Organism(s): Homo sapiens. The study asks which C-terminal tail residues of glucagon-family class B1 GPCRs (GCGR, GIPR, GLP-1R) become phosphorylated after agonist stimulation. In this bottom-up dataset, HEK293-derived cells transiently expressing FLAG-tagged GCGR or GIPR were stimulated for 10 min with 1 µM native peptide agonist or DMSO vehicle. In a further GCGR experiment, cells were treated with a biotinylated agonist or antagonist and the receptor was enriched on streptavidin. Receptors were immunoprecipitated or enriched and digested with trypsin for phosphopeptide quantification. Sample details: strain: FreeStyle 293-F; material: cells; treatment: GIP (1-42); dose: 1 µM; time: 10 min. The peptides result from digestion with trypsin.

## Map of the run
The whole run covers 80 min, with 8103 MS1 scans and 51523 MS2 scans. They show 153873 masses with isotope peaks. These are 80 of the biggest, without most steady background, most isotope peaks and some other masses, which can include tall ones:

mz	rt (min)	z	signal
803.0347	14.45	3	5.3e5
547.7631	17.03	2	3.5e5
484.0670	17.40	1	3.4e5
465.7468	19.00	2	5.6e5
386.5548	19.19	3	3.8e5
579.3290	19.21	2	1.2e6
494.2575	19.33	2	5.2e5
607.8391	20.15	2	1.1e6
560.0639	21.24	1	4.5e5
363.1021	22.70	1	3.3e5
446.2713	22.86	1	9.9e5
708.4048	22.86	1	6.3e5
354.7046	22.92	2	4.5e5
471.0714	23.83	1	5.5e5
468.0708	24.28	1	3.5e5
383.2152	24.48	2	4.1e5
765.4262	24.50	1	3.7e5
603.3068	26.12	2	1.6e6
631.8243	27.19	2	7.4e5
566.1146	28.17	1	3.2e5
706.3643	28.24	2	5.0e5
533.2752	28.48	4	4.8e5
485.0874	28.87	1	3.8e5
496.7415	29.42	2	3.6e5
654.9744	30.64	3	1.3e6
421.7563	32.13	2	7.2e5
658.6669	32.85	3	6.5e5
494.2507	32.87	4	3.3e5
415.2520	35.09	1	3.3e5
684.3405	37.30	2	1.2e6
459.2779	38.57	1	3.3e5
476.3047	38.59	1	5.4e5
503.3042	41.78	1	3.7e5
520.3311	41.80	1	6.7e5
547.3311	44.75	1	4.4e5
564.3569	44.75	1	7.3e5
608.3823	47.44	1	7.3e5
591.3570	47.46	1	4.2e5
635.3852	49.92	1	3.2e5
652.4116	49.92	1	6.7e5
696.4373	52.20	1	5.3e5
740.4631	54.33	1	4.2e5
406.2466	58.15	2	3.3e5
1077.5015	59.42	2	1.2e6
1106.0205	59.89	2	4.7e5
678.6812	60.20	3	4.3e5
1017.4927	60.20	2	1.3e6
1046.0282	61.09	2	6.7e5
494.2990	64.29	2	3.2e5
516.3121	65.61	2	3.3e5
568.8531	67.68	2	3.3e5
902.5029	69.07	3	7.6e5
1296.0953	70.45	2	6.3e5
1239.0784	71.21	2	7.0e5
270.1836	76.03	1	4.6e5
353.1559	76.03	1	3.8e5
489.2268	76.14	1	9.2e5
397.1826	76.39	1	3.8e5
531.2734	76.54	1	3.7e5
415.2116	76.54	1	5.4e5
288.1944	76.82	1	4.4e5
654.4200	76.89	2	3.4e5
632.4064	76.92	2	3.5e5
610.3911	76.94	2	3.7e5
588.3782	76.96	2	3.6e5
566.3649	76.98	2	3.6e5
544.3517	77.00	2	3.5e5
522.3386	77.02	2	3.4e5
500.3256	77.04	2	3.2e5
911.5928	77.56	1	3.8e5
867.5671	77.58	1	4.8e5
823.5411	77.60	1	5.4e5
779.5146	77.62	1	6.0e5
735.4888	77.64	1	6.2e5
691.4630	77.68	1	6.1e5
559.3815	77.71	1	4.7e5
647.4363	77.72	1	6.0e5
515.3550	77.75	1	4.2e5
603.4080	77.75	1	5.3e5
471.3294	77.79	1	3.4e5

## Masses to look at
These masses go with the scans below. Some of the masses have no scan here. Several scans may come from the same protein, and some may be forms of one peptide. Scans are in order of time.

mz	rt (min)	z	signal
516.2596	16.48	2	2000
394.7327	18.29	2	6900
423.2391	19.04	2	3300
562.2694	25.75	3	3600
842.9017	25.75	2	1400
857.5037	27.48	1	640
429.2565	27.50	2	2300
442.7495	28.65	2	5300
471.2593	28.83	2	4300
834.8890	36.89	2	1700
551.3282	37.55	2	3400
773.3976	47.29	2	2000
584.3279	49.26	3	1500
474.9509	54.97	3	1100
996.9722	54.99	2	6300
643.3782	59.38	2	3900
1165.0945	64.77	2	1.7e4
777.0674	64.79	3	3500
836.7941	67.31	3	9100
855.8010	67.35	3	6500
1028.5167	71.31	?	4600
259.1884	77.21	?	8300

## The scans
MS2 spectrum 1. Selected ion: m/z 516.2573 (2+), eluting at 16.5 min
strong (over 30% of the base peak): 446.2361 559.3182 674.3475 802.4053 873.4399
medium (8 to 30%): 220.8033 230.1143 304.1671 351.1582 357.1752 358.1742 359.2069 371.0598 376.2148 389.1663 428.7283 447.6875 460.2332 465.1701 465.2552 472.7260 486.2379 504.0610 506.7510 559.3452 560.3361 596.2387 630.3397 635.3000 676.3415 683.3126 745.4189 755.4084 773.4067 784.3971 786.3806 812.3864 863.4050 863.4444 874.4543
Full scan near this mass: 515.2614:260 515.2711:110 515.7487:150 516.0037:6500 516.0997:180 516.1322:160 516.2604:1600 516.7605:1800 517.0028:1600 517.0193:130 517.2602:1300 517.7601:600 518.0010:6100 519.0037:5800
Candidate: (cam)-TAQDLSSPR
Chance of being right: 0.80
Matched peaks: 359.2069 [y(3)+]; 446.2361 [y(4)+]; 559.3182 [y(5)+]; 674.3475 [y(6)+]; 802.4053 [y(7)+]; 873.4399 [y(8)+]; 230.1143 [b(2)+]; 358.1742 [b(3)+]; 784.3971 [y(7)-H2O+]; 357.1752 [QDL internal]

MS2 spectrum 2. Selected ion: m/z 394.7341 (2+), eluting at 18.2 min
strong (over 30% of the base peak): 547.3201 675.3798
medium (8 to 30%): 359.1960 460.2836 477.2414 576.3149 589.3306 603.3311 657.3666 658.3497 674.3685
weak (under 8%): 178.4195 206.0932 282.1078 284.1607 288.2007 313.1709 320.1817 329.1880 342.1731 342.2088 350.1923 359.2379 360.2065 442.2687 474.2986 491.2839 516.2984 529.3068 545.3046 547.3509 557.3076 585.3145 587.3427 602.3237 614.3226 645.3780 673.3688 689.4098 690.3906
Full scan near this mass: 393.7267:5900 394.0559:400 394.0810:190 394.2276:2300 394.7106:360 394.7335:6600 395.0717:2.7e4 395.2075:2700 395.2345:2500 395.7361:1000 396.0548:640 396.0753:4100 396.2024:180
Candidate: IQSTALR
Chance of being right: 0.99
Matched peaks: 288.2007 [y(2)+]; 359.2379 [y(3)+]; 460.2836 [y(4)+]; 547.3201 [y(5)+]; 675.3798 [y(6)+]; 329.1880 [b(3)+]; 342.2088 [y(3)-NH3+]; 442.2687 [y(4)-H2O+]; 529.3068 [y(5)-H2O+]; 657.3666 [y(6)-H2O+]; 658.3497 [y(6)-NH3+]

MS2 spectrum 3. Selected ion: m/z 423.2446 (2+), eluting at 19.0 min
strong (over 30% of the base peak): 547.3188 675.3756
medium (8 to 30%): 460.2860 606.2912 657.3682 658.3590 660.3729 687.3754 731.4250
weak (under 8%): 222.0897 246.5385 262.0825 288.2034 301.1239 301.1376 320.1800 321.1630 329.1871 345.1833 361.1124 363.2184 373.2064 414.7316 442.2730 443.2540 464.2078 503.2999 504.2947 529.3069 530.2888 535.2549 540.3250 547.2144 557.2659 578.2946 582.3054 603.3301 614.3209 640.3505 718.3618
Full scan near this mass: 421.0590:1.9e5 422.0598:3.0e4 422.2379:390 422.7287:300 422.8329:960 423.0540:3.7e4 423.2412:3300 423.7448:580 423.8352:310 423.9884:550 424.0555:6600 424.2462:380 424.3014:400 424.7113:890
Against scan 2, the neutral mass is about 57.02 Da heavier. The peaks in common include that scan's y(2)+, y(4)+, y(5)+ and y(6)+.
Candidate: (cam)-IQSTALR
Chance of being right: 0.90
Matched peaks: 288.2034 [y(2)+]; 460.2860 [y(4)+]; 547.3188 [y(5)+]; 675.3756 [y(6)+]; 442.2730 [y(4)-H2O+]; 443.2540 [y(4)-NH3+]; 529.3069 [y(5)-H2O+]; 530.2888 [y(5)-NH3+]; 657.3682 [y(6)-H2O+]; 658.3590 [y(6)-NH3+]; 329.1871 [y(6)-H2O++]; 414.7316 [p-NH3++]; 373.2064 [STAL internal]

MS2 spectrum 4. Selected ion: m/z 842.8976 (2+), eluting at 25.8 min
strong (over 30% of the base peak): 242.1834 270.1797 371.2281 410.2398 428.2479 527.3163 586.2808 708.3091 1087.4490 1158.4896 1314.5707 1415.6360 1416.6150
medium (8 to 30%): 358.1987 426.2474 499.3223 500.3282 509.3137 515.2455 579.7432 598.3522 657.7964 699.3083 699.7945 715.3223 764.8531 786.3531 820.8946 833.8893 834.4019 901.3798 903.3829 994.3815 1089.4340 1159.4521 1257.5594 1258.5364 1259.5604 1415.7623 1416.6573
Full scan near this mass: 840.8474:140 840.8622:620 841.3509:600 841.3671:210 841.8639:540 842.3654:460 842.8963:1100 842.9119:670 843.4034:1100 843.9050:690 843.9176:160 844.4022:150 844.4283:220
Candidate: (cam)-VLTGVAGEDAEC(cam)HAAK
Chance of being right: 0.90
Matched peaks: 426.2474 [y(4)+]; 586.2808 [y(5)+]; 715.3223 [y(6)+]; 786.3531 [y(7)+]; 901.3798 [y(8)+]; 1087.4490 [y(10)+]; 1158.4896 [y(11)+]; 579.7432 [y(11)++]; 1257.5594 [y(12)+]; 1314.5707 [y(13)+]; 657.7964 [y(13)++]; 1415.6360 [y(14)+]; 708.3091 [y(14)++]; 764.8531 [y(15)++]; 270.1797 [b(2)+]; 371.2281 [b(3)+]; 428.2479 [b(4)+]; 527.3163 [b(5)+]; 598.3522 [b(6)+]; 1259.5604 [b(12)+]; 699.3083 [y(14)-H2O++]; 699.7945 [y(14)-NH3++]; 410.2398 [b(4)-H2O+]; 509.3137 [b(5)-H2O+]; 242.1834 [a(2)+]; 499.3223 [a(5)+]; 833.8893 [p-H2O++]; 834.4019 [p-NH3++]

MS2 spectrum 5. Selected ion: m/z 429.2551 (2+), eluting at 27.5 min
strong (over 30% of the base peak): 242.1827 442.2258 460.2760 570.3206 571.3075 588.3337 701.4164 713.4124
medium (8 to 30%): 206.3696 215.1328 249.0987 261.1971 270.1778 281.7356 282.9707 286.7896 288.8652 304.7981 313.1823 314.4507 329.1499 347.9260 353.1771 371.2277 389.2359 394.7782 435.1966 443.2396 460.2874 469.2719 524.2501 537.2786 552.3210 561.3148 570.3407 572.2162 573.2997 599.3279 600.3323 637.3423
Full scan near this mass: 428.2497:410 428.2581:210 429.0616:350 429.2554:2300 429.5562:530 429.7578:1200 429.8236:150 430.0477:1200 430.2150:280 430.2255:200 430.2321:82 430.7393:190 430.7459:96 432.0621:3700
Candidate: (cam)-VLQAELK
Chance of being right: 0.85
Matched peaks: 389.2359 [y(3)+]; 460.2760 [y(4)+]; 588.3337 [y(5)+]; 701.4164 [y(6)+]; 270.1778 [b(2)+]; 469.2719 [b(4)+]; 371.2277 [y(3)-H2O+]; 443.2396 [y(4)-NH3+]; 570.3206 [y(5)-H2O+]; 571.3075 [y(5)-NH3+]; 242.1827 [a(2)+]; 313.1823 [LQA internal]; 442.2258 [LQAE internal]

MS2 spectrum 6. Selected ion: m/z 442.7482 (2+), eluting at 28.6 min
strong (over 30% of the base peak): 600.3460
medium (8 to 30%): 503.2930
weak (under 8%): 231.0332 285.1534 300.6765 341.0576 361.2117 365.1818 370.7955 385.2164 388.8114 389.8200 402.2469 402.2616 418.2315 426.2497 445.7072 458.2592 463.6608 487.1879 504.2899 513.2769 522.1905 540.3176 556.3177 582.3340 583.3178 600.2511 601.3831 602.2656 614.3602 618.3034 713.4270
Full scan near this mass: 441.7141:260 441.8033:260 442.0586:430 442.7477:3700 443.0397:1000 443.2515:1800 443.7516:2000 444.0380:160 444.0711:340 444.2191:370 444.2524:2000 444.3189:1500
Candidate: GNIPTLNR
Chance of being right: 0.99
Matched peaks: 402.2469 [y(3)+]; 503.2930 [y(4)+]; 600.3460 [y(5)+]; 300.6765 [y(5)++]; 713.4270 [y(6)+]; 285.1534 [b(3)+]; 385.2164 [y(3)-NH3+]; 582.3340 [y(5)-H2O+]; 583.3178 [y(5)-NH3+]; 365.1818 [b(4)-NH3+]

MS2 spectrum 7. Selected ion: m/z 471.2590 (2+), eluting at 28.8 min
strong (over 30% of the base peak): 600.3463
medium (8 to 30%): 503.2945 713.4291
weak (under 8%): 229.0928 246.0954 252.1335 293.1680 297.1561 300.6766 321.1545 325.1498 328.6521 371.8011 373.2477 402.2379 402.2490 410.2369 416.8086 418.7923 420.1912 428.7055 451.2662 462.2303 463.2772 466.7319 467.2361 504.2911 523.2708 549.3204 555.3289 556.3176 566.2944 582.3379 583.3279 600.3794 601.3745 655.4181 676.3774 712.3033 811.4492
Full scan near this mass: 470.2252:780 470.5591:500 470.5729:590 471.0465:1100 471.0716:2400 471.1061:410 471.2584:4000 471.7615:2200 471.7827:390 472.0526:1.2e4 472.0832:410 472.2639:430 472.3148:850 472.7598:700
Relative to scan 6, this peptide measures about 57.02 Da heavier. Recurring here: that scan's y(3)+, y(4)+, y(5)+, y(5)++ and y(6)+.
Candidate: (cam)-GNIPTLNR
Chance of being right: 0.70
Matched peaks: 402.2490 [y(3)+]; 503.2945 [y(4)+]; 600.3463 [y(5)+]; 300.6766 [y(5)++]; 713.4291 [y(6)+]; 229.0928 [b(2)+]; 582.3379 [y(5)-H2O+]; 325.1498 [b(3)-NH3+]

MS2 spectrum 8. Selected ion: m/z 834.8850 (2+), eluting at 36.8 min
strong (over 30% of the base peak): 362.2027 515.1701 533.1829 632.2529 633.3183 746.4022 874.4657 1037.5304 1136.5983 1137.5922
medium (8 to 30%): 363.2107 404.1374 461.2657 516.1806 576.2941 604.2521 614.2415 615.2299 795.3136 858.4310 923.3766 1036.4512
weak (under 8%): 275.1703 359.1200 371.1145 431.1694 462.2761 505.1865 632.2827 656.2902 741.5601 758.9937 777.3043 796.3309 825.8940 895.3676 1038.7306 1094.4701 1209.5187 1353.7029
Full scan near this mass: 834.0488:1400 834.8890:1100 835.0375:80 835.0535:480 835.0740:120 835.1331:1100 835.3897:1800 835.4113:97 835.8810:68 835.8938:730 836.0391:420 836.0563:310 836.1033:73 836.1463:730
Candidate: (cam)-SGDSEVYQLGDVSQK
Chance of being right: 0.50
Other contenders: SGD(cam)SEVYQLGDVSQK, probability 0.05
Localization is not certain.
Matched peaks (best match): 275.1703 [y(2)+]; 362.2027 [y(3)+]; 461.2657 [y(4)+]; 576.2941 [y(5)+]; 633.3183 [y(6)+]; 746.4022 [y(7)+]; 874.4657 [y(8)+]; 1037.5304 [y(9)+]; 1136.5983 [y(10)+]; 404.1374 [b(4)+]; 533.1829 [b(5)+]; 632.2529 [b(6)+]; 795.3136 [b(7)+]; 923.3766 [b(8)+]; 1036.4512 [b(9)+]; 515.1701 [b(5)-H2O+]; 614.2415 [b(6)-H2O+]; 777.3043 [b(7)-H2O+]; 505.1865 [a(5)+]; 604.2521 [a(6)+]; 825.8940 [p-H2O++]; 1137.5922 [y(10)+ 13C]

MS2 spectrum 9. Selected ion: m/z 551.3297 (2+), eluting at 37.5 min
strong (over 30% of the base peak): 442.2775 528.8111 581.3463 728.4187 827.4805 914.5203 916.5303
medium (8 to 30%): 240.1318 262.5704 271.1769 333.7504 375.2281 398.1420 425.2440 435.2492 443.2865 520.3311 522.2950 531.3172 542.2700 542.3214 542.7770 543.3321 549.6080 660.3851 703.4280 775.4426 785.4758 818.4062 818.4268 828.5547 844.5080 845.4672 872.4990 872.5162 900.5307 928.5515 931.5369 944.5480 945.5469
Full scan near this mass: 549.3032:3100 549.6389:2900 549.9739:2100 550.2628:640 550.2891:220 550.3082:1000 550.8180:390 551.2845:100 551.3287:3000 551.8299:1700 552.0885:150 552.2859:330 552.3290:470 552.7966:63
Candidate: (cam)-ISVFRPGLR
Chance of being right: 0.40
Matched peaks: 442.2775 [y(4)+]; 844.5080 [y(7)+]; 931.5369 [y(8)+]; 660.3851 [b(5)+]; 271.1769 [y(2)-NH3+]; 425.2440 [y(4)-NH3+]; 581.3463 [y(5)-NH3+]; 728.4187 [y(6)-NH3+]; 827.4805 [y(7)-NH3+]; 914.5203 [y(8)-NH3+]; 240.1318 [b(2)-H2O+]; 542.3214 [p-H2O++]

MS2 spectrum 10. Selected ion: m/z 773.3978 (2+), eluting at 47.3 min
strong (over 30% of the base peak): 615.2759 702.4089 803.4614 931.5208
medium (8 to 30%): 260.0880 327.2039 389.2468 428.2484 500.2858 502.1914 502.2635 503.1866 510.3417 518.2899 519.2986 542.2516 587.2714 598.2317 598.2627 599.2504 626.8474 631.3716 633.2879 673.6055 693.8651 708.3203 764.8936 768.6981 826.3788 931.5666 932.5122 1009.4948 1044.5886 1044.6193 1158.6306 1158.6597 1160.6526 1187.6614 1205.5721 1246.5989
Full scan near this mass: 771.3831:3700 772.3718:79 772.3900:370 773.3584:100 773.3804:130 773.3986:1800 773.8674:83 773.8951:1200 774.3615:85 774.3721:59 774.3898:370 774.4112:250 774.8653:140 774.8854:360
Candidate: (cam)-SDQNLQTALELTR
Chance of being right: 0.75
Matched peaks: 389.2468 [y(3)+]; 518.2899 [y(4)+]; 631.3716 [y(5)+]; 702.4089 [y(6)+]; 803.4614 [y(7)+]; 931.5208 [y(8)+]; 1044.6193 [y(9)+]; 1158.6597 [y(10)+]; 260.0880 [b(2)+]; 502.1914 [b(4)+]; 615.2759 [b(5)+]; 500.2858 [y(4)-H2O+]; 826.3788 [b(7)-H2O+]; 764.8936 [p-NH3++]

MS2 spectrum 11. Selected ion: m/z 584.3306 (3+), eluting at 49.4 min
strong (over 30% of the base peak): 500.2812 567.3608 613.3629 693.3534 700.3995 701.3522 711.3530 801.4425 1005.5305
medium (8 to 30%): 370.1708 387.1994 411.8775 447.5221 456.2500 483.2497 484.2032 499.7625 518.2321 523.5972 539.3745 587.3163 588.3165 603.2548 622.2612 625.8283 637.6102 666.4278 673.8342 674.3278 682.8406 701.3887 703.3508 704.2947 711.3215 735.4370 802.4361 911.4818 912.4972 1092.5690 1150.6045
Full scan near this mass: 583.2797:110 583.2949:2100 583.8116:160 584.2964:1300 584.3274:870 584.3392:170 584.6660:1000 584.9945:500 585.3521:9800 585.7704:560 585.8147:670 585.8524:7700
Candidate: RIPSIVSSPLNSPLDR
Chance of being right: 0.90
Matched peaks: 500.2812 [y(4)+]; 587.3163 [y(5)+]; 701.3522 [y(6)+]; 911.4818 [y(8)+]; 456.2500 [y(8)++]; 499.7625 [y(9)++]; 567.3608 [b(5)+]; 666.4278 [b(6)+]; 483.2497 [y(4)-NH3+]; 735.4370 [b(7)-H2O+]

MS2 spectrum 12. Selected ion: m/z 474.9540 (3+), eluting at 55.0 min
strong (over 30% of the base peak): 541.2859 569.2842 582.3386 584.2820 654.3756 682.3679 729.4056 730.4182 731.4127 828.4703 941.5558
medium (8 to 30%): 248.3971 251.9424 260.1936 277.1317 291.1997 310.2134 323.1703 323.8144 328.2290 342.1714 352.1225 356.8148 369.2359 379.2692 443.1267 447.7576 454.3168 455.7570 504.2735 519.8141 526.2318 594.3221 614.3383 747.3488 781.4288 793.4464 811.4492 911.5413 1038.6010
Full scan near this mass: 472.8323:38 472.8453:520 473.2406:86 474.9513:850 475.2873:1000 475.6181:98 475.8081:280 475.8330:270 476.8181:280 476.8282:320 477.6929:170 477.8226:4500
Candidate: GLITPIVFNAHIK
Chance of being right: 0.99
Matched peaks: 260.1936 [y(2)+]; 582.3386 [y(5)+]; 729.4056 [y(6)+]; 828.4703 [y(7)+]; 941.5558 [y(8)+]; 1038.6010 [y(9)+]; 519.8141 [y(9)++]; 811.4492 [y(7)-NH3+]; 310.2134 [PIV internal]

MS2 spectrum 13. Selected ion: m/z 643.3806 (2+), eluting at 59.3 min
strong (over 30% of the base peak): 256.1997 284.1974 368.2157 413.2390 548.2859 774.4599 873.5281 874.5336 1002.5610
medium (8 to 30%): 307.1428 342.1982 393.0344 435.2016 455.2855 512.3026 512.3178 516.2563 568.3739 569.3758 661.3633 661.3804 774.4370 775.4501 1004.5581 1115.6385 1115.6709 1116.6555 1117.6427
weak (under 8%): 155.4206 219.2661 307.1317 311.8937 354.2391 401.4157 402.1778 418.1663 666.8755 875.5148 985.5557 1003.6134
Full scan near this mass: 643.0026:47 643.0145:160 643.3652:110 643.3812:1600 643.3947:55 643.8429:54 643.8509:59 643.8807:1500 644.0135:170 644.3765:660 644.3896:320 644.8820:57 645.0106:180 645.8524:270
Candidate: (cam)-LLEVIILQC(cam)K
Chance of being right: 0.90
Matched peaks: 307.1428 [y(2)+]; 435.2016 [y(3)+]; 548.2859 [y(4)+]; 661.3633 [y(5)+]; 774.4599 [y(6)+]; 873.5281 [y(7)+]; 1002.5610 [y(8)+]; 1115.6385 [y(9)+]; 284.1974 [b(2)+]; 413.2390 [b(3)+]; 512.3026 [b(4)+]; 985.5557 [y(8)-NH3+]; 256.1997 [a(2)+]; 402.1778 [LQC(cam) internal]; 455.2855 [LEVI internal]; 874.5336 [y(7)+ 13C]

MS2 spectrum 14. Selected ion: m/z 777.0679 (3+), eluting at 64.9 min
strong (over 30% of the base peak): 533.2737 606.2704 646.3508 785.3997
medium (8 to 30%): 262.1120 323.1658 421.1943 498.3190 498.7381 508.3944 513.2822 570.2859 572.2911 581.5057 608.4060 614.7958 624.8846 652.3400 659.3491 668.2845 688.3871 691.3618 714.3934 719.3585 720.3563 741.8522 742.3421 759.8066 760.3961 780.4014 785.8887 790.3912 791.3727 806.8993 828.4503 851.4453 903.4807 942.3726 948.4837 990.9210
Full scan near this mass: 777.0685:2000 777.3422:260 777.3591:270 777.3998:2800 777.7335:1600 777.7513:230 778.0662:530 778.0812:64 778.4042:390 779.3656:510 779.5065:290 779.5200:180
Candidate: NFSAIINPPQAC(cam)ILAIGASEDK
Chance of being right: 0.90
Matched peaks: 606.2704 [y(6)+]; 719.3585 [y(7)+]; 790.3912 [y(8)+]; 903.4807 [y(9)+]; 785.3997 [y(15)++]; 533.2737 [b(5)+]; 646.3508 [b(6)+]; 760.3961 [b(7)+]

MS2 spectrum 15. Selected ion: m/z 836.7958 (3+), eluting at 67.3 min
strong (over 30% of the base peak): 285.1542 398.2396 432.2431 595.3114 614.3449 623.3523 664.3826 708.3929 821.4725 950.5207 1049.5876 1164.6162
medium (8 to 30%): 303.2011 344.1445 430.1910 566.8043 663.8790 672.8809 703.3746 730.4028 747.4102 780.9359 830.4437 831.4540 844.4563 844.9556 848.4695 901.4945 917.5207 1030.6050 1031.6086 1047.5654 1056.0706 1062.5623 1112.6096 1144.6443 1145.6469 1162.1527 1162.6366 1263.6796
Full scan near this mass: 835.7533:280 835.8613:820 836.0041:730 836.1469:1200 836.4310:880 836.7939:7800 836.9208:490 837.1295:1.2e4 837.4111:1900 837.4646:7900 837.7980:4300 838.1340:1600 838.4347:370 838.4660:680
Candidate: GQVLPAHTLLNTVDVELIYEGVK
Chance of being right: 0.99
Matched peaks: 303.2011 [y(3)+]; 432.2431 [y(4)+]; 595.3114 [y(5)+]; 708.3929 [y(6)+]; 821.4725 [y(7)+]; 950.5207 [y(8)+]; 1049.5876 [y(9)+]; 1164.6162 [y(10)+]; 1263.6796 [y(11)+]; 1056.0706 [y(19)++]; 1112.6096 [y(20)++]; 1162.1527 [y(21)++]; 285.1542 [b(3)+]; 398.2396 [b(4)+]; 917.5207 [b(9)+]; 1030.6050 [b(10)+]; 1144.6443 [b(11)+]; 623.3523 [b(12)++]; 672.8809 [b(13)++]; 730.4028 [b(14)++]; 844.4563 [b(16)++]; 1047.5654 [y(19)-NH3++]; 614.3449 [b(12)-H2O++]; 663.8790 [b(13)-H2O++]; 664.3826 [b(13)-NH3++]; 344.1445 [DVE internal]; 430.1910 [NTVD internal]; 844.9556 [b(16)++ 13C]; 1145.6469 [b(11)+ 13C]

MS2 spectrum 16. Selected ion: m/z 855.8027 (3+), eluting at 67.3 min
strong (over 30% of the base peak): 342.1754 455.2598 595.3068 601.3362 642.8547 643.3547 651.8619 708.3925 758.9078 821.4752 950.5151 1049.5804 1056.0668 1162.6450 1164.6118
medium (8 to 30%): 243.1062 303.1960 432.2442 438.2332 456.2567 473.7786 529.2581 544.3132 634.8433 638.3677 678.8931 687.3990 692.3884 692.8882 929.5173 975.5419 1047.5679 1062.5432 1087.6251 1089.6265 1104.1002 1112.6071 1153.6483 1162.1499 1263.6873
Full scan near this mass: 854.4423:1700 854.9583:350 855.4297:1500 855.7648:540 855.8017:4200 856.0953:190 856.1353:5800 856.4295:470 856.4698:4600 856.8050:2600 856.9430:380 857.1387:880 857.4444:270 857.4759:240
Candidate: (cam)-GQVLPAHTLLNTVDVELIYEGVK
Chance of being right: 0.45
Matched peaks: 432.2442 [y(4)+]; 595.3068 [y(5)+]; 708.3925 [y(6)+]; 821.4752 [y(7)+]; 950.5151 [y(8)+]; 1049.5804 [y(9)+]; 1164.6118 [y(10)+]; 1263.6873 [y(11)+]; 1056.0668 [y(19)++]; 1112.6071 [y(20)++]; 1162.1499 [y(21)++]; 243.1062 [b(2)+]; 342.1754 [b(3)+]; 455.2598 [b(4)+]; 1087.6251 [b(10)+]; 544.3132 [b(10)++]; 601.3362 [b(11)++]; 651.8619 [b(12)++]; 758.9078 [b(14)++]; 929.5173 [b(17)++]; 1047.5679 [y(19)-NH3++]; 1104.1002 [y(20)-NH3++]; 1153.6483 [y(21)-NH3++]; 438.2332 [b(4)-NH3+]; 642.8547 [b(12)-H2O++]; 643.3547 [b(12)-NH3++]; 692.3884 [b(13)-H2O++]; 692.8882 [b(13)-NH3++]; 1162.6450 [y(21)++ 13C]

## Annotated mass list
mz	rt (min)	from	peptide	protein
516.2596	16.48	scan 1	(cam)-TAQDLSSPR (uncertain)	DDX20, if the peptide is right
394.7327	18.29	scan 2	IQSTALR	ACACA
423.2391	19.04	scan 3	(cam)-IQSTALR	ACACA
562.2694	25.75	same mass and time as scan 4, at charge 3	(cam)-VLTGVAGEDAEC(cam)HAAK	IPO7
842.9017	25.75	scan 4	(cam)-VLTGVAGEDAEC(cam)HAAK	IPO7
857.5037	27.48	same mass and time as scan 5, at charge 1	(cam)-VLQAELK	ACACA
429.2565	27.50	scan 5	(cam)-VLQAELK	ACACA
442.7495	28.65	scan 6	GNIPTLNR	ACACA
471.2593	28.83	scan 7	(cam)-GNIPTLNR (uncertain)	ACACA, if the peptide is right
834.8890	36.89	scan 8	(cam)-SGDSEVYQLGDVSQK (only a guess)	SSBP1, if the peptide is right
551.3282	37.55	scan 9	(cam)-ISVFRPGLR (only a guess)	SSBP1, if the peptide is right
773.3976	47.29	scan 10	(cam)-SDQNLQTALELTR (uncertain)	IPO7, if the peptide is right
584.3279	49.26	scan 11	RIPSIVSSPLNSPLDR	NUP153
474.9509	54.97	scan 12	GLITPIVFNAHIK	DLAT
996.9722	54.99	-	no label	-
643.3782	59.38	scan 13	(cam)-LLEVIILQC(cam)K	IPO7 (or a close relative)
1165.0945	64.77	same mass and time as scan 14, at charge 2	NFSAIINPPQAC(cam)ILAIGASEDK	DLAT
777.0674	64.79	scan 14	NFSAIINPPQAC(cam)ILAIGASEDK	DLAT
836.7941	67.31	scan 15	GQVLPAHTLLNTVDVELIYEGVK	ACACA
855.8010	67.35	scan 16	(cam)-GQVLPAHTLLNTVDVELIYEGVK (only a guess)	ACACA, if the peptide is right
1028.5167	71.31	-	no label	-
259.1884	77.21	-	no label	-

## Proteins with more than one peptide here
- Scans 2, 3, 5, 6 and 15: 4 peptides of Acetyl-CoA carboxylase 1 (ACACA, Q13085). These scans cover residues 658-680, 839-845, 1192-1199 and 1508-1514 of its 2346 residues. Scans 7 and 16 may belong here too.
- Scans 4 and 13: 2 peptides of Importin-7 (IPO7, O95373). These scans cover residues 725-750 of its 1038 residues. 1 of the peptides could also come from a close relative. Scan 10 may belong here too.
- Scans 12 and 14: 2 peptides of Dihydrolipoyllysine-residue acetyltransferase component of pyruvate dehydrogenase complex, mitochondrial (DLAT, P10515). These scans cover residues 520-532 and 575-596 of its 647 residues.